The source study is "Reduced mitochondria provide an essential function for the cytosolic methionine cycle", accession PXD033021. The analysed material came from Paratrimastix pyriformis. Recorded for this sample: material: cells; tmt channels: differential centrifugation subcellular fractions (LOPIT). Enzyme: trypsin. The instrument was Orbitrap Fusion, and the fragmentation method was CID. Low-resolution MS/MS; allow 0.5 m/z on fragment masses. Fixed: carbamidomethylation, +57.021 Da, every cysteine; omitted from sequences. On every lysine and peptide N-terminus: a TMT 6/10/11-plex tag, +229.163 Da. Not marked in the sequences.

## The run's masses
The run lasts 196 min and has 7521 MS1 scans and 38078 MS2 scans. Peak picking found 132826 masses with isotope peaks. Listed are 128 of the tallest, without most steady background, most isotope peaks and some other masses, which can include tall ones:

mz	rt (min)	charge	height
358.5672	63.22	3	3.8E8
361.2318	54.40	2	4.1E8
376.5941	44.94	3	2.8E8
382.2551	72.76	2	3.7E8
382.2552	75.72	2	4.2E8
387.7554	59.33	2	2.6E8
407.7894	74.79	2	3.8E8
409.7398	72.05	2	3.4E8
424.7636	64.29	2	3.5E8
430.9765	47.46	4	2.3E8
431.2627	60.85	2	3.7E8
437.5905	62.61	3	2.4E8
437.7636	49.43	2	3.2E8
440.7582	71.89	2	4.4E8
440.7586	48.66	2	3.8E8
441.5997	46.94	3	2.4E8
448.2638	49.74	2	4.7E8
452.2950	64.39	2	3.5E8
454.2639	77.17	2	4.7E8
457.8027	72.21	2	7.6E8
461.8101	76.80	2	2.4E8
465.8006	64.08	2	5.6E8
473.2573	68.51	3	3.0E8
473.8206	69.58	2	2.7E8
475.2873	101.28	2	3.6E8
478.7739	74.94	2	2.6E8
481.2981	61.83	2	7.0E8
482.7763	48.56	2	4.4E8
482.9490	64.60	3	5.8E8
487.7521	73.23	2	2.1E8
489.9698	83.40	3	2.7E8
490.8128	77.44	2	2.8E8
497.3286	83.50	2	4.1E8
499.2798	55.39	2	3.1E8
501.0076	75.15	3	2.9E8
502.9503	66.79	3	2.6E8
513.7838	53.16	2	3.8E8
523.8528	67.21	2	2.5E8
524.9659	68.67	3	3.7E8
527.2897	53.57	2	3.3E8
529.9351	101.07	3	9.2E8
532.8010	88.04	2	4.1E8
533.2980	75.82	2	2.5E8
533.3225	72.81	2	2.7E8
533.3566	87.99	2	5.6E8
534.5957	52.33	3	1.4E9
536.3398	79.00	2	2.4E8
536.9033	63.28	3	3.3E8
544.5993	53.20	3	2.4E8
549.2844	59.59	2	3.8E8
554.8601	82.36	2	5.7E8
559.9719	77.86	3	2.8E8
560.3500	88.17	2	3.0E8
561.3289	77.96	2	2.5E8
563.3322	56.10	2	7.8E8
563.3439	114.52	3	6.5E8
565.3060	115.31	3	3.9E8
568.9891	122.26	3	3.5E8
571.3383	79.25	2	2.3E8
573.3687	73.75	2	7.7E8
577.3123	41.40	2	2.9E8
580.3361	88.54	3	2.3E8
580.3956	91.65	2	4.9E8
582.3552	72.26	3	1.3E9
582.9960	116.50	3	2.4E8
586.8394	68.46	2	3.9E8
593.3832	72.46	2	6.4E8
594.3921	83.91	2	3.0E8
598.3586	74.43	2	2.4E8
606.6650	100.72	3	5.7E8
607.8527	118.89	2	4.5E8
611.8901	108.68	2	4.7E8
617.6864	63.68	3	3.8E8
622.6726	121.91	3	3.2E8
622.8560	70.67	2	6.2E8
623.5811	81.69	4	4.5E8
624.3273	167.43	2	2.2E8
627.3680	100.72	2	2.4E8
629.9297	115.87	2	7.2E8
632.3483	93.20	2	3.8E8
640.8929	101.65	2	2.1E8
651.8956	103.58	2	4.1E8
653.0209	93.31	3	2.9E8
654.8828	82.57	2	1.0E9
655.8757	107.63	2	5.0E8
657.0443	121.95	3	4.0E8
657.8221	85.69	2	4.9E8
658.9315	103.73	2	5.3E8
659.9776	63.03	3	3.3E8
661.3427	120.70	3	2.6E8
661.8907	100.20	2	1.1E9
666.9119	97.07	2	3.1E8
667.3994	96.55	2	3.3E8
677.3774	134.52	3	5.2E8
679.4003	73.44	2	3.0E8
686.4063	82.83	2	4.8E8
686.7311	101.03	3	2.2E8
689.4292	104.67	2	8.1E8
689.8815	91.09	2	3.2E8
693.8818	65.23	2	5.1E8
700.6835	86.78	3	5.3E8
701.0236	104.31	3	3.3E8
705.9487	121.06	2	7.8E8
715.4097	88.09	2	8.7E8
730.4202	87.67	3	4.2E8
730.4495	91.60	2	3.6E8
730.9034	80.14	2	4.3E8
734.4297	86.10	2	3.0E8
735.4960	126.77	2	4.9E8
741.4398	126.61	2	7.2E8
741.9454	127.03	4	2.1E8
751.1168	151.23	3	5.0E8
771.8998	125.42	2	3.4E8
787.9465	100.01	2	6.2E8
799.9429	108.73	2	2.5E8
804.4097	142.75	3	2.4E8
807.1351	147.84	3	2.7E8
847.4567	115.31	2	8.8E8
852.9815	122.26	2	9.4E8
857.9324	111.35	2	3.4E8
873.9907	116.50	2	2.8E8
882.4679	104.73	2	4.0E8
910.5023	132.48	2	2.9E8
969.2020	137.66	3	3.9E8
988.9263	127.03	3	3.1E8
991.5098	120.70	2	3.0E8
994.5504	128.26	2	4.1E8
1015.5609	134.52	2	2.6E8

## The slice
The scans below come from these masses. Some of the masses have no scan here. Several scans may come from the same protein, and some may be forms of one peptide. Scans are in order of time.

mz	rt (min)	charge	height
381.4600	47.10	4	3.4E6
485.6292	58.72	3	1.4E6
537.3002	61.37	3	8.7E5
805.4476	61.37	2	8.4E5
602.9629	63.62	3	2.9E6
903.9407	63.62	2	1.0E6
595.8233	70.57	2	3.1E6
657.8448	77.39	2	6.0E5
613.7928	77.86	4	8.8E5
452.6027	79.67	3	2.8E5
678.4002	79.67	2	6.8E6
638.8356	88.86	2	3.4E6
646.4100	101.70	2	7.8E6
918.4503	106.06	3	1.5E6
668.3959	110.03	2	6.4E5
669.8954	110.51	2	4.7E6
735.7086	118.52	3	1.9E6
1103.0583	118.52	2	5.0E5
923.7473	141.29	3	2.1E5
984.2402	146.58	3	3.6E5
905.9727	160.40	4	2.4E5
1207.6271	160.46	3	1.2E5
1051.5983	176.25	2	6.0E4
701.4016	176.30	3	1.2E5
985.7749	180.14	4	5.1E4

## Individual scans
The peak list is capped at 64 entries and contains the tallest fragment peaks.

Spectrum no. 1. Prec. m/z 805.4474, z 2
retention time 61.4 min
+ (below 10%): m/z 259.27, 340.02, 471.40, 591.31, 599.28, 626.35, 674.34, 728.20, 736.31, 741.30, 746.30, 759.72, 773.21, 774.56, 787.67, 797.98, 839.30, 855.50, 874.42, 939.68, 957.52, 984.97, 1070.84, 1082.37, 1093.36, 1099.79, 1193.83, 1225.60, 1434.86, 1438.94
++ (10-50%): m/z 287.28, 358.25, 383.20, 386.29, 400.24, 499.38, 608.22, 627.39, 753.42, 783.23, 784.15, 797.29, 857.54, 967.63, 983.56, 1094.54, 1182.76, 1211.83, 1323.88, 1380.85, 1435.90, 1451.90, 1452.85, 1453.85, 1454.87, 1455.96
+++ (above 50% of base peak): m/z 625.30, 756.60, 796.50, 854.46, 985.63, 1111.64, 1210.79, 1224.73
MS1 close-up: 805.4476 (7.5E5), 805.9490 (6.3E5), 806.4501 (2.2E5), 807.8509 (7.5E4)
Identified fragments:
400.24	y3 +PQR
625.30	y5 +PQ
753.42	y6 +Q
854.46	y7 +T
983.56	y8 +E
1111.64	y9 +Q
1224.73	y10 +L
1323.88	y11 +V
287.28	b1 +G
386.29	b2 +V
499.38	b3 +L
627.39	b4 +Q
756.60	b5 +E
857.54	b6 +T
985.63	b7 +Q
1210.79	b9 +PQ
1435.90	b11 +PQ
383.20	y3-NH3
1094.54	y9-NH3
967.63	b7-H2O
1193.83	b9-NH3
259.27	a1
358.25	a2
471.40	a3
957.52	a7
1182.76	a9
796.50	precursor-H2O 2+
626.35	y5 isotope
855.50	y7 isotope
1211.83	b9 isotope
1225.60	y10 isotope
Peptide: GVLQETQPQPQR
P(correct): 99%
Not ruled out: none in contention
Protein: Uncharacterized protein (PAPYR_6421, A0ABQ8UMB6)

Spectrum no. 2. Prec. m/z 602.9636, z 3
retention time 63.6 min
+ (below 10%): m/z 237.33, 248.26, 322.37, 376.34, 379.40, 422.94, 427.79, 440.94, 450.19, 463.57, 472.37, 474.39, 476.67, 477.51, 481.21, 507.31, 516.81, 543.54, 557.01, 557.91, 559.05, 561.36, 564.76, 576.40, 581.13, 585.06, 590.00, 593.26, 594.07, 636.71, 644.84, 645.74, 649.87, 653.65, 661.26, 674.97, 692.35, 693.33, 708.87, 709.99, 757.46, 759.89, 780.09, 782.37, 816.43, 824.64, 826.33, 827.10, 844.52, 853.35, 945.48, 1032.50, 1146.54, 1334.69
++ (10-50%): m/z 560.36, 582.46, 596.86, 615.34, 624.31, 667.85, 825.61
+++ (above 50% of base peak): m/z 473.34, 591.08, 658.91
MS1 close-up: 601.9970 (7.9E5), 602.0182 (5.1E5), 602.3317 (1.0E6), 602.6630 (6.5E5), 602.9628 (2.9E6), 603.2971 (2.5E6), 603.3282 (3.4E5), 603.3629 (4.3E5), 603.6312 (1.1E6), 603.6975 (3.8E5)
Identified fragments:
376.34	y1 +K
473.34	y2 +P
237.33	y2 2+
560.36	y3 +S
593.26	y8 2+
782.37	b4
945.48	b5 +Y
1032.50	b6 +S
516.81	b6 2+
1146.54	b7 +N
624.31	b8 2+ +T
1334.69	b9 +S
667.85	b9 2+
615.34	b8-H2O 2+
658.91	b9-H2O 2+
474.39	y2 isotope
561.36	y3 isotope
Peptide: YDNCYSNTSPK
P(correct): 99%
Not ruled out: none in contention
Protein: Alpha-galactosidase (PAPYR_1006, A0ABQ8UV99)

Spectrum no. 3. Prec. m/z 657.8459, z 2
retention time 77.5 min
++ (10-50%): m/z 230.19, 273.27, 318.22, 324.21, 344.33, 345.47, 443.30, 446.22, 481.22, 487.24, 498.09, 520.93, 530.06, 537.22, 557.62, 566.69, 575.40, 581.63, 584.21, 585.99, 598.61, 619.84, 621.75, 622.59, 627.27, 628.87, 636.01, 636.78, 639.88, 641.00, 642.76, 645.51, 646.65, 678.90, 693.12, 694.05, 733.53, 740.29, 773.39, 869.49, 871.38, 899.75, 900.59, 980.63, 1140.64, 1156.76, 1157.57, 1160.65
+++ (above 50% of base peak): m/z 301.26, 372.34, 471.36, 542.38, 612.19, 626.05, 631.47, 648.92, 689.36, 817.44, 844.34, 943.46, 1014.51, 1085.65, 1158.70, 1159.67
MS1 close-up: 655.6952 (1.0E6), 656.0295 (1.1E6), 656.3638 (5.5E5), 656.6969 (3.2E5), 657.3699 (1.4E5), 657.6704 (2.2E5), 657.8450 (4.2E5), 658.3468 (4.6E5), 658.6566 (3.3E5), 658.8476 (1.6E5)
Identified fragments:
773.39	y5
844.34	y6 +A
943.46	y7 +V
1014.51	y8 +A
301.26	b1 +A
372.34	b2 +A
471.36	b3 +V
542.38	b4 +A
689.36	b5 +F
817.44	b6 +Q
980.63	b7 +Y
1140.64	b8 +C
318.22	y2-NH3
273.27	a1
344.33	a2
443.30	a3
648.92	precursor-H2O 2+
Peptide: AAVAFQYCR
P(correct): 99%
Not ruled out: none in contention
Protein: E3 ubiquitin-protein ligase HECTD1 (PAPYR_2937, A0ABQ8UNF3)

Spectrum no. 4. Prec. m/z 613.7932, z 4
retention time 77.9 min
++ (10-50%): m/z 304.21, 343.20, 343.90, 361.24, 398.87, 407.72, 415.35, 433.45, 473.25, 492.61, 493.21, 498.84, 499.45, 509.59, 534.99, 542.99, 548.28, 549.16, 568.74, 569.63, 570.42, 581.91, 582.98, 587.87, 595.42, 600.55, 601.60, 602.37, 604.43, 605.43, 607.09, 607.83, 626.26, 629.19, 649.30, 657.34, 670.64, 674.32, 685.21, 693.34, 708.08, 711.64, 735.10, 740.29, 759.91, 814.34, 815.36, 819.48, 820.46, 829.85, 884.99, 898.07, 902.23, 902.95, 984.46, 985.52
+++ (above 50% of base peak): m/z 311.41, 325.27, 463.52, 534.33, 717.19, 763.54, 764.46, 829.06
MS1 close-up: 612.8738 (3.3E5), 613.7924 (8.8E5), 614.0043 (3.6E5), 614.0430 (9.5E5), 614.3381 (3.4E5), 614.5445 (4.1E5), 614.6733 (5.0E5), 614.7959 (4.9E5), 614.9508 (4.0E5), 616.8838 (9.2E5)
Identified fragments:
304.21	y2 +ER
548.28	y4 +DE
685.21	y5 +H
343.20	y5 2+
814.34	y6 +E
407.72	y6 2+
984.46	y8 +GL
693.34	y11 2+ +CLQ
764.46	y13 2+ +AA
829.06	y14 2+ +E
415.35	b2 +QG
649.30	b4 +PH
325.27	b4 2+
398.87	b5 2+ +F
463.52	b6 2+ +E
498.84	b7 2+ +A
534.33	b8 2+ +A
735.10	b11 2+ +CLQ
763.54	b12 2+ +G
717.19	b17 3+
549.16	y4 isotope
815.36	y6 isotope
Peptide: QGPHFEAACLQGLEHDEER
P(correct): 99%
Not ruled out: none in contention
Protein: CSD domain-containing protein (PAPYR_2055, A0ABQ8UVT6)

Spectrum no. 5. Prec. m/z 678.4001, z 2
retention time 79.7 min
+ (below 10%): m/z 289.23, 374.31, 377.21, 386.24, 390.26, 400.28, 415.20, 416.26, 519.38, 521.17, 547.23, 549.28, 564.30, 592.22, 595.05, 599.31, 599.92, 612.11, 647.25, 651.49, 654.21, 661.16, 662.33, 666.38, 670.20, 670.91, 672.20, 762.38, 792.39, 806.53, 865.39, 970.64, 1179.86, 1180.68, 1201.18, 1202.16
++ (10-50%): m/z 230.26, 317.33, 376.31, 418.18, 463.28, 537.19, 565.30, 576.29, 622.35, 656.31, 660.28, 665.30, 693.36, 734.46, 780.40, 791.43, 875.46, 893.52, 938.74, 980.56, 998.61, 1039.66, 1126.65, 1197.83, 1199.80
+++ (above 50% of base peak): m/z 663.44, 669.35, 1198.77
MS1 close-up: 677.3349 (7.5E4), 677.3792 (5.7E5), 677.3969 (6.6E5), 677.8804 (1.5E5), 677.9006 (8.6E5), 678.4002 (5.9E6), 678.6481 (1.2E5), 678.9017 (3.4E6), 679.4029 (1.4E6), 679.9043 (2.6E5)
Identified fragments:
376.31	y1 +K
463.28	y2 +S
576.29	y3 +I
663.44	y4 +S
734.46	y5 +A
791.43	y6 +G
938.74	y7 +F
1039.66	y8 +T
317.33	b1 +S
418.18	b2 +T
565.30	b3 +F
622.35	b4 +G
693.36	b5 +A
780.40	b6 +S
893.52	b7 +I
980.56	b8 +S
400.28	b2-H2O
547.23	b3-H2O
762.38	b6-H2O
875.46	b7-H2O
289.23	a1
390.26	a2
537.19	a3
669.35	precursor-H2O 2+
377.21	y1 isotope
792.39	y6 isotope
Peptide: STFGASISK
P(correct): 99%
Not ruled out: none in contention
Protein: Uncharacterized protein (PAPYR_4978, A0ABQ8UIW8)

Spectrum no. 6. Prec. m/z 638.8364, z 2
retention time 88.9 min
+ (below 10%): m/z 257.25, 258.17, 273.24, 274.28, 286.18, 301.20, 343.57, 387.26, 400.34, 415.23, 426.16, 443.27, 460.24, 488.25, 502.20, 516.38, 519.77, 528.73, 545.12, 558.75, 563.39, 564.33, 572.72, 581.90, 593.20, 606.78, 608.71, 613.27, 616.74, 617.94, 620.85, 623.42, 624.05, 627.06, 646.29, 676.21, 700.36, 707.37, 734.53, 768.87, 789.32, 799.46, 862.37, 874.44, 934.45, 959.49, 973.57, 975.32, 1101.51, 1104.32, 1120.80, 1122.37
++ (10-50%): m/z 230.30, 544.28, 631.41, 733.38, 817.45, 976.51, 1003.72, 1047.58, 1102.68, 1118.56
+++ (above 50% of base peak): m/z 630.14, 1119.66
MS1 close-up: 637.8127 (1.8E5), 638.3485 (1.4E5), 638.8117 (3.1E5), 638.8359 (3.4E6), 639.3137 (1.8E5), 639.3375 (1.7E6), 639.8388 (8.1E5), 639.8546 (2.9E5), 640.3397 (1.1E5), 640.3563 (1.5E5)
Identified fragments:
460.24	y3 +WVR
646.29	y4 +W
733.38	y5 +S
862.37	y6 +E
976.51	y7 +N
301.20	b1 +A
415.23	b2 +N
544.28	b3 +E
631.41	b4 +S
817.45	b5 +W
1003.72	b6 +W
1102.68	b7 +V
257.25	y2-NH3
443.27	y3-NH3
959.49	y7-NH3
613.27	b4-H2O
799.46	b5-H2O
273.24	a1
387.26	a2
516.38	a3
630.14	precursor-H2O 2+
545.12	b3 isotope
734.53	y5 isotope
Peptide: ANESWWVR
P(correct): 99%
Not ruled out: none in contention
Protein: Uncharacterized protein (PAPYR_4978, A0ABQ8UIW8)

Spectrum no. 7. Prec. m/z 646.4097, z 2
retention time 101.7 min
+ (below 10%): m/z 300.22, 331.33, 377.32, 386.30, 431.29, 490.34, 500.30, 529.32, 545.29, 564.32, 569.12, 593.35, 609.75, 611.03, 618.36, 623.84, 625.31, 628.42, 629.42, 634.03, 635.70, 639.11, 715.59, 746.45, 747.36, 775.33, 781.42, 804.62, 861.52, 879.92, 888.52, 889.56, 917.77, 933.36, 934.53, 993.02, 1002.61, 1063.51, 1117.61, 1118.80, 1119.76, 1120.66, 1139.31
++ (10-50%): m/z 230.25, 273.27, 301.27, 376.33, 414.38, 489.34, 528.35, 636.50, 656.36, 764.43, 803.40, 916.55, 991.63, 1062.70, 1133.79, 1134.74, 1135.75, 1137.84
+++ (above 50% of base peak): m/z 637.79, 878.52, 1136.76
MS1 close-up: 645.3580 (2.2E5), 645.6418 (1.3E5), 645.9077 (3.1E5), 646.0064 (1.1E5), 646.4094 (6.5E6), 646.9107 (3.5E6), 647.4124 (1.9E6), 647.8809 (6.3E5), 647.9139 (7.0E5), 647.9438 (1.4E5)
Identified fragments:
376.33	y1 +K
489.34	y2 +L
636.50	y3 +F
764.43	y4 +Q
878.52	y5 +N
991.63	y6 +L
301.27	b1 +A
414.38	b2 +L
528.35	b3 +N
656.36	b4 +Q
803.40	b5 +F
916.55	b6 +L
618.36	y3-H2O
746.45	y4-H2O
861.52	y5-NH3
273.27	a1
386.30	a2
500.30	a3
628.42	a4
888.52	a6
637.79	precursor-H2O 2+
377.32	y1 isotope
490.34	y2 isotope
529.32	b3 isotope
Peptide: ALNQFLK
P(correct): 95%
Not ruled out: none in contention
Protein: Xpg i-region protein (PAPYR_4929, A0ABQ8UIS4)

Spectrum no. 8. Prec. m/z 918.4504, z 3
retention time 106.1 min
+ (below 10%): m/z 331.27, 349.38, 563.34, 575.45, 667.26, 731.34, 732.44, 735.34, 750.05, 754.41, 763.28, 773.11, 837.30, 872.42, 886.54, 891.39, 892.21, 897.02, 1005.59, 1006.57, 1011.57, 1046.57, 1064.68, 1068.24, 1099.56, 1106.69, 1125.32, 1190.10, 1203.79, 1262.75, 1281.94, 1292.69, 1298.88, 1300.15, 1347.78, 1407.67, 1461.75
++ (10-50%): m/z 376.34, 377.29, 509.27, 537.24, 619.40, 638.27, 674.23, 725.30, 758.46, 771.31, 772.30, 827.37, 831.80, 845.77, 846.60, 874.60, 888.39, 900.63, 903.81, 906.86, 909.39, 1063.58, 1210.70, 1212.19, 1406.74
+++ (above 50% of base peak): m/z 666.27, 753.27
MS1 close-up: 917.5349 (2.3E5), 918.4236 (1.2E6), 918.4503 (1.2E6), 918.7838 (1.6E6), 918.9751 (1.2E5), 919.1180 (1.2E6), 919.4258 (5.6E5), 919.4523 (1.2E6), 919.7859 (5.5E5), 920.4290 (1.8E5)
Identified fragments:
376.34	y1 +K
619.40	y3 +NE
846.60	y5 +NI
1063.58	y7 +GC
1210.70	y8 +F
1347.78	y9 +H
674.23	y9 2+
1461.75	y10 +N
731.34	y10 2+
1099.56	y16 2+
1212.19	y18 2+ +PQ
331.27	b1 +T
891.39	b6
1106.69	b8 +NT
1292.69	b9 +W
1406.74	b10 +N
845.77	b12 2+ +HF
874.60	b13 2+ +G
1011.57	b15 2+ +CN
1068.24	b16 2+ +I
1125.32	b17 2+ +N
1046.57	y7-NH3
1064.68	y7 isotope
1407.67	b10 isotope
Peptide: TPQMGFNTWNHFGCNINEK
P(correct): 99%
Not ruled out: none in contention
Protein: Alpha-galactosidase (PAPYR_1006, A0ABQ8UV99)

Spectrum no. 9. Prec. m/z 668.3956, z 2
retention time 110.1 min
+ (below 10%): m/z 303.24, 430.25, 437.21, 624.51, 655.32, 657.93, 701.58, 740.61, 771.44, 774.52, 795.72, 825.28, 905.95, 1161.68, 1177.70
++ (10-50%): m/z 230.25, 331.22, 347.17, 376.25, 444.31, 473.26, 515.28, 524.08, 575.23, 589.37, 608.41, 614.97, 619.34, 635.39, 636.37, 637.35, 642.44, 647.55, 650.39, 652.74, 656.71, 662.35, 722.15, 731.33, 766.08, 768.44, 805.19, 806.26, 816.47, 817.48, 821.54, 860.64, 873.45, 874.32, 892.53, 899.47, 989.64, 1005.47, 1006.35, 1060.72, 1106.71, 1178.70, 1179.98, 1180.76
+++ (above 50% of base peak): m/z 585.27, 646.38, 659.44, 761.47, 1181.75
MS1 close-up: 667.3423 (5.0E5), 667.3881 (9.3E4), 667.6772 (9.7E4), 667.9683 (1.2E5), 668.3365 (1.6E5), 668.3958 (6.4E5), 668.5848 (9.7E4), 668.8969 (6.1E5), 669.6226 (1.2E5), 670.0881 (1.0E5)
Identified fragments:
347.17	y3 +ATR
575.23	y5 +VE
821.54	y7 +FV
892.53	y8 +A
1005.47	y9 +L
331.22	b1 +T
444.31	b2 +L
515.28	b3 +A
662.35	b4 +F
761.47	b5 +V
860.64	b6 +V
989.64	b7 +E
1060.72	b8 +A
1161.68	b9 +T
303.24	a1
659.44	precursor-H2O 2+
1006.35	y9 isotope
Peptide: TLAFVVEATR
P(correct): 99%
Not ruled out: none in contention
Protein: CSD domain-containing protein (PAPYR_2055, A0ABQ8UVT6)

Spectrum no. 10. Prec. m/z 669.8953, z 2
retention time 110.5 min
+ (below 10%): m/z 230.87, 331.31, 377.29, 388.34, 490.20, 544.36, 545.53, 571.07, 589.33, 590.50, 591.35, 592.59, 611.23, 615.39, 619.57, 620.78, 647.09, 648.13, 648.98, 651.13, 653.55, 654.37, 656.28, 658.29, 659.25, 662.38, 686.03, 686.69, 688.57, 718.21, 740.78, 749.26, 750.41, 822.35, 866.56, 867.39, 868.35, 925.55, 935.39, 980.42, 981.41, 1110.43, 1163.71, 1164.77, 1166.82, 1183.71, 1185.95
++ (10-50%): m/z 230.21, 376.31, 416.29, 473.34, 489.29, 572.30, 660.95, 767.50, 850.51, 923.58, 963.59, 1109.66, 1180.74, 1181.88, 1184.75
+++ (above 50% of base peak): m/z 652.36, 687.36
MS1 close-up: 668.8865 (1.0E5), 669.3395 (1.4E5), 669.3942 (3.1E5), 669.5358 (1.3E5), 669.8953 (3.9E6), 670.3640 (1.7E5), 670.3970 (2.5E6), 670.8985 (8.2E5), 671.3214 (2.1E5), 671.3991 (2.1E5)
Identified fragments:
376.31	y1 +K
489.29	y2 +L
652.36	y3 +Y
767.50	y4 +D
866.56	y5 +V
923.58	y6 +G
416.29	b1 +W
473.34	b2 +G
572.30	b3 +V
687.36	b4 +D
850.51	b5 +Y
963.59	b6 +L
388.34	a1
544.36	a3
660.95	precursor-H2O 2+
377.29	y1 isotope
490.20	y2 isotope
653.55	y3 isotope
867.39	y5 isotope
Peptide: WGVDYLK
P(correct): 99%
Not ruled out: none in contention
Protein: Alpha-galactosidase (PAPYR_1006, A0ABQ8UV99)

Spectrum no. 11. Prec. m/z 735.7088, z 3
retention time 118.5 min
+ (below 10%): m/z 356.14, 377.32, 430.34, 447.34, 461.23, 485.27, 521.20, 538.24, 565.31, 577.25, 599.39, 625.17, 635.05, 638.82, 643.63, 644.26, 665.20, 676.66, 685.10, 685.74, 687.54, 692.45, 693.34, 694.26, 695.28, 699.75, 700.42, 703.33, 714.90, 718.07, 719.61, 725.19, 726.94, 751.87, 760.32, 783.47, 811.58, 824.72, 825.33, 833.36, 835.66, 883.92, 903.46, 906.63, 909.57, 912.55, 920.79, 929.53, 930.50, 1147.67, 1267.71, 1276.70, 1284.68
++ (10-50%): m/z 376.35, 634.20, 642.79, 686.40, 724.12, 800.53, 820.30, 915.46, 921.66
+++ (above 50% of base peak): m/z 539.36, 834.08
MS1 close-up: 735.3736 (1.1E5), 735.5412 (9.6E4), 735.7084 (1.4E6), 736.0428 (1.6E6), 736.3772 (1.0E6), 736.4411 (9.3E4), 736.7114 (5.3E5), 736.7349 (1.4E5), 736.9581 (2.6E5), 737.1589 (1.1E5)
Identified fragments:
376.35	y1 +K
539.36	y2 +Y
686.40	y3 +F
800.53	y4 +N
929.53	y5 +E
1284.68	y8 +PEE
642.79	y8 2+
693.34	y9 2+ +T
430.34	b2 +SI
577.25	b3 +F
692.45	b4 +D
820.30	b5 +Q
921.66	b6 +T
1147.67	b8 +PE
1276.70	b9 +E
638.82	b9 2+
703.33	b10 2+ +E
834.08	b12 2+ +NF
915.46	b13 2+ +Y
783.47	y4-NH3
912.55	y5-NH3
903.46	b6-H2O
634.20	y8-H2O 2+ or y8-NH3 2+
377.32	y1 isotope
687.54	y3 isotope
930.50	y5 isotope
Peptide: SIFDQTPEEENFYK
P(correct): 99%
Not ruled out: none in contention
Protein: Uncharacterized protein (PAPYR_4978, A0ABQ8UIW8)

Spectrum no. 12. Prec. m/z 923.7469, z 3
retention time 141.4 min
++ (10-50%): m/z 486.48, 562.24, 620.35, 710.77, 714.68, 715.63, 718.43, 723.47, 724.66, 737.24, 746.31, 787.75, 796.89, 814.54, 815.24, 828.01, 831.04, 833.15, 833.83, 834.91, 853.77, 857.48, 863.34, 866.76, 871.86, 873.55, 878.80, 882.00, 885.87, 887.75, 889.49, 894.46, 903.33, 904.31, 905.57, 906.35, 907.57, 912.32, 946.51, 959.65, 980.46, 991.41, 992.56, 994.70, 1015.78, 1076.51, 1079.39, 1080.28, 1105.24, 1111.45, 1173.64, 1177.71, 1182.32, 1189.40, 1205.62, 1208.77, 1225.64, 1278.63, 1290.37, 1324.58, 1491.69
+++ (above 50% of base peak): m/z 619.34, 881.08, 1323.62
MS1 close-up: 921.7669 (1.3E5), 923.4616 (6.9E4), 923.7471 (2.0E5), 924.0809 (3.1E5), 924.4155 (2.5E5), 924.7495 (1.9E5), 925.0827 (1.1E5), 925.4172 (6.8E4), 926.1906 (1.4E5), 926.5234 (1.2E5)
Identified fragments:
562.24	y4
619.34	y5 +G
718.43	y6 +V
904.31	y8 +AD
991.41	y9 +S
1177.71	y10 +W
1278.63	y11 +T
737.24	b4
980.46	b6 +WG
1079.39	b7 +V
1323.62	b9 +ED
1491.69	b11 +PA
746.31	b11 2+
796.89	b12 2+ +T
881.08	b13-H2O 2+
620.35	y5 isotope
992.56	y9 isotope
1324.58	b9 isotope
Peptide: SMCEWGVEDPATWSADVGNSWR
P(correct): 99%
Not ruled out: none in contention
Protein: Alpha-galactosidase (PAPYR_1006, A0ABQ8UV99)

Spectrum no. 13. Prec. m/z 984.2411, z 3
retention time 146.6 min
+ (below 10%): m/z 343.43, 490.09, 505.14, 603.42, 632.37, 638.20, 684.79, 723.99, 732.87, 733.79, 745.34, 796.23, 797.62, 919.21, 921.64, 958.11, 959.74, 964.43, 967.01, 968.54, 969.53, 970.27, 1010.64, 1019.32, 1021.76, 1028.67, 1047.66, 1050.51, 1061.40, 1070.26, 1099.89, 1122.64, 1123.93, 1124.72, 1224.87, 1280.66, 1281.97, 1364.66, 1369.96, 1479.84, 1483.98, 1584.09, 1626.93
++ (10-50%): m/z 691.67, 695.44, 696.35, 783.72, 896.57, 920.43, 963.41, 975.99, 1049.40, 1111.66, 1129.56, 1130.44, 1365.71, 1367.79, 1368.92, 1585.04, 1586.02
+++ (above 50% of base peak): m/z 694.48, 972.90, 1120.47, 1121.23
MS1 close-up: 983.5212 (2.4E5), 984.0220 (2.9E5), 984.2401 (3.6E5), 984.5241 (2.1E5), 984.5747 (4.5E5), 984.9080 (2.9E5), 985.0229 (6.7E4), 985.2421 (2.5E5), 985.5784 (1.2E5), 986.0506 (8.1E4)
Identified fragments:
694.48	y6
1367.79	y13
684.79	y13 2+
797.62	b5
1122.64	b8 +VLL
1280.66	b10 +SA
691.67	b11 2+ +T
1129.56	b20 2+
783.72	b13-H2O 2+
968.54	b17-H2O 2+
1120.47	b20-H2O 2+
896.57	y8 or b6
1019.32	b18-H2O 2+ or y20-H2O 2+
695.44	y6 isotope
Peptide: QQLPTVLLSATTTPATTTTTPPLIVR
P(correct): 75%
Not ruled out: none in contention
Protein: Geranylgeranyl transferase type-2 subunit alpha (PAPYR_530, A0ABQ8UWR1), if the peptide is right

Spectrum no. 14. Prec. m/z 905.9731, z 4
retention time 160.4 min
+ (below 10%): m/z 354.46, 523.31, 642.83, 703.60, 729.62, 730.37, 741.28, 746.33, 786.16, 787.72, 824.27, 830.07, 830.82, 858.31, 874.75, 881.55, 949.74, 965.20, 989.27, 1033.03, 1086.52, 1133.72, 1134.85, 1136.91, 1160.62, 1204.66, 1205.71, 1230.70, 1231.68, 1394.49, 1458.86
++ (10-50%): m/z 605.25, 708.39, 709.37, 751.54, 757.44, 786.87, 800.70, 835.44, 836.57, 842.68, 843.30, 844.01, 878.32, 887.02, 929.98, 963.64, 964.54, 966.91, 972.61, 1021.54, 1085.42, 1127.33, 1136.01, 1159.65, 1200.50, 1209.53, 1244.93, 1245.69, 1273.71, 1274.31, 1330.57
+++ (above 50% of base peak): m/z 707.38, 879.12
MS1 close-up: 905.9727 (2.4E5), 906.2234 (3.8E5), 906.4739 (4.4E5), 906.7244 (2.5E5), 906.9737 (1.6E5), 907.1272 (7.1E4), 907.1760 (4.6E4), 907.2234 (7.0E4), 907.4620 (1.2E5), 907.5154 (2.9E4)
Identified fragments:
523.31	y2 +FK
707.38	y4 +PS
354.46	y4 2+
835.44	y5 +Q
1133.72	y8 +GLQ
1204.66	y9 +A
1458.86	b10
786.87	b11 2+ +L
843.30	b12 2+ +L
878.32	b13 2+ +A
1085.42	b18 2+
1136.01	b19 2+ +T
1244.93	b21 2+ +FA
963.64	y6 or b15 2+
1200.50	b20-NH3 2+ or b20-H2O 2+
1209.53	b8-H2O or b20 2+
708.39	y4 isotope
836.57	y5 isotope
Peptide: MPHEQFLDACLLAGLDGATFAGLQQPSFK
P(correct): 90%
Not ruled out: none in contention
Protein: Xpg i-region protein (PAPYR_4929, A0ABQ8UIS4)

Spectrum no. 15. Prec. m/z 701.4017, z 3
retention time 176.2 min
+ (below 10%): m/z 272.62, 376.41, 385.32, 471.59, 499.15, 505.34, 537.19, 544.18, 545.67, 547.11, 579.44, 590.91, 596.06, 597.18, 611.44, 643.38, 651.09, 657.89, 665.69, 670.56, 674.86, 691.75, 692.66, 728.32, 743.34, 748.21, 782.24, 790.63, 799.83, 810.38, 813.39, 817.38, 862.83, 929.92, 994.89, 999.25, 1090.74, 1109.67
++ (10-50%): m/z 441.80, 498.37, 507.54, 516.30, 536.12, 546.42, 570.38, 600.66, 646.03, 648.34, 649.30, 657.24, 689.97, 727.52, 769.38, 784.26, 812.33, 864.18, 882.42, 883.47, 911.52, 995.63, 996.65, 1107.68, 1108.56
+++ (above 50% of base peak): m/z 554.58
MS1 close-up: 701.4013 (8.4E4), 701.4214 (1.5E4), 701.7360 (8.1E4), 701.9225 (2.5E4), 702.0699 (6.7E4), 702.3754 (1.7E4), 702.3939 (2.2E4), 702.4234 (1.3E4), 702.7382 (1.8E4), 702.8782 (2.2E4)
Identified fragments:
536.12	y4
812.33	y6 +YL
911.52	y7 +V
1107.68	y9 +PV
554.58	y9 2+
769.38	b5
882.42	b6 +L
441.80	b6 2+
995.63	b7 +L
498.37	b7 2+
547.11	b8 2+ +P
646.03	b10 2+ +VV
727.52	b11 2+ +Y
784.26	b12 2+ +L
864.18	b13 2+ +C
537.19	y4 isotope
996.65	b7 isotope
1108.56	y9 isotope
Peptide: LTPLDLLPVVYLCSNR
P(correct): 99%
Not ruled out: none in contention
Protein: DNA ligase (PAPYR_788, A0ABQ8UXC2)

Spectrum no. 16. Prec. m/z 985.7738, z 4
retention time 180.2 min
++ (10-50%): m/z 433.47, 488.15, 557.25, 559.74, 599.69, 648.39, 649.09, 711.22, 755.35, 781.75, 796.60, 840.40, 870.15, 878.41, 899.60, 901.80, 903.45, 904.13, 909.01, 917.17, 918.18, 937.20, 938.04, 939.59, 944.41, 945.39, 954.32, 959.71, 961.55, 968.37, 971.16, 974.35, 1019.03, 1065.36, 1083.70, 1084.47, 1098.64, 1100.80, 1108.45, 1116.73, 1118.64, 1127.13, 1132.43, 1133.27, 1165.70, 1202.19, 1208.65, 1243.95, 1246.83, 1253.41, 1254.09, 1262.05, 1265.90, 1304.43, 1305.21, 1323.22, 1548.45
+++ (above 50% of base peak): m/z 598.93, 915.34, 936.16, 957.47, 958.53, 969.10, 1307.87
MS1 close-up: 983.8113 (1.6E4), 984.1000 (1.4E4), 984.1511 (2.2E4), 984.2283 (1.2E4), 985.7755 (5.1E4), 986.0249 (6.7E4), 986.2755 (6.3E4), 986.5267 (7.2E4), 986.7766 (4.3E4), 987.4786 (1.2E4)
Identified fragments:
488.15	y4
957.47	y9
781.75	y14 2+
1265.90	y23 2+
1323.22	y24 2+ +D
915.34	b6
1132.43	b19 2+
1254.09	b21 2+ +NQ
1304.43	b22 2+ +T
Peptide: ICAILDPALVDVNSINLNVNQTSECPLTSAILSR
P(correct): 90%
Not ruled out: none in contention
Protein: HTH myb-type domain-containing protein (PAPYR_1736, A0ABQ8UR77)

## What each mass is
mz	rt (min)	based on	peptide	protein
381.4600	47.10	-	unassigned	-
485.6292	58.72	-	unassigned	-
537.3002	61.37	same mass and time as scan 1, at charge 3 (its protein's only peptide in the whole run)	GVLQETQPQPQR	Uncharacterized protein (A0ABQ8UMB6) (rests on one peptide)
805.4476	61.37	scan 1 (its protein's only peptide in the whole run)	GVLQETQPQPQR	Uncharacterized protein (A0ABQ8UMB6) (rests on one peptide)
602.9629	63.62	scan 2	YDNCYSNTSPK	Alpha-galactosidase (A0ABQ8UV99)
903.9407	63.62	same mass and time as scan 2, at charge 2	YDNCYSNTSPK	Alpha-galactosidase (A0ABQ8UV99)
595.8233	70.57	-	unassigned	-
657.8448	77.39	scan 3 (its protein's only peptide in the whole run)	AAVAFQYCR	E3 ubiquitin-protein ligase HECTD1 (A0ABQ8UNF3) (rests on one peptide)
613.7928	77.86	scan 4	QGPHFEAACLQGLEHDEER	CSD domain-containing protein (A0ABQ8UVT6)
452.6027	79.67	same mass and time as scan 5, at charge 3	STFGASISK	Uncharacterized protein (A0ABQ8UIW8)
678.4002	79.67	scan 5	STFGASISK	Uncharacterized protein (A0ABQ8UIW8)
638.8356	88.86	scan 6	ANESWWVR	Uncharacterized protein (A0ABQ8UIW8)
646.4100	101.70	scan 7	ALNQFLK	Xpg i-region protein (A0ABQ8UIS4)
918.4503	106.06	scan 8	TPQMGFNTWNHFGCNINEK	Alpha-galactosidase (A0ABQ8UV99)
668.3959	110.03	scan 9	TLAFVVEATR	CSD domain-containing protein (A0ABQ8UVT6)
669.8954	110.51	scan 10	WGVDYLK	Alpha-galactosidase (A0ABQ8UV99)
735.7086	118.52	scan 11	SIFDQTPEEENFYK	Uncharacterized protein (A0ABQ8UIW8)
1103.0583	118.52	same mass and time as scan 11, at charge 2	SIFDQTPEEENFYK	Uncharacterized protein (A0ABQ8UIW8)
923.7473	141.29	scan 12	SMCEWGVEDPATWSADVGNSWR	Alpha-galactosidase (A0ABQ8UV99)
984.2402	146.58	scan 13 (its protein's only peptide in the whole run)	QQLPTVLLSATTTPATTTTTPPLIVR (uncertain)	Geranylgeranyl transferase type-2 subunit alpha (A0ABQ8UWR1), if the peptide is right (rests on one peptide)
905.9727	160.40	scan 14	MPHEQFLDACLLAGLDGATFAGLQQPSFK	Xpg i-region protein (A0ABQ8UIS4)
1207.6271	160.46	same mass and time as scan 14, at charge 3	MPHEQFLDACLLAGLDGATFAGLQQPSFK	Xpg i-region protein (A0ABQ8UIS4)
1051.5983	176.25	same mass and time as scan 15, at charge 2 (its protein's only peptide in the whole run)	LTPLDLLPVVYLCSNR	DNA ligase (A0ABQ8UXC2) (rests on one peptide)
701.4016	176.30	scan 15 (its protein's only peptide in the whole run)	LTPLDLLPVVYLCSNR	DNA ligase (A0ABQ8UXC2) (rests on one peptide)
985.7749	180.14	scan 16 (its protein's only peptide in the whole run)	ICAILDPALVDVNSINLNVNQTSECPLTSAILSR	HTH myb-type domain-containing protein (A0ABQ8UR77) (rests on one peptide)

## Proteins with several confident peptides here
- Scans 2, 8, 10 and 12: 4 peptides of Alpha-galactosidase (PAPYR_1006, A0ABQ8UV99). These scans cover residues 23-41, 135-152 and 172-193 of its 495 residues.
- Scans 4 and 9: 2 peptides of CSD domain-containing protein (PAPYR_2055, A0ABQ8UVT6). These scans cover residues 377-395 and 546-555 of its 606 residues.
- Scans 5, 6 and 11: 3 peptides of Uncharacterized protein (PAPYR_4978, A0ABQ8UIW8). These scans cover residues 128-141 and 143-159 of its 224 residues.
- Scans 7 and 14: 2 peptides of Xpg i-region protein (PAPYR_4929, A0ABQ8UIS4). These scans cover residues 5-11 and 213-241 of its 296 residues.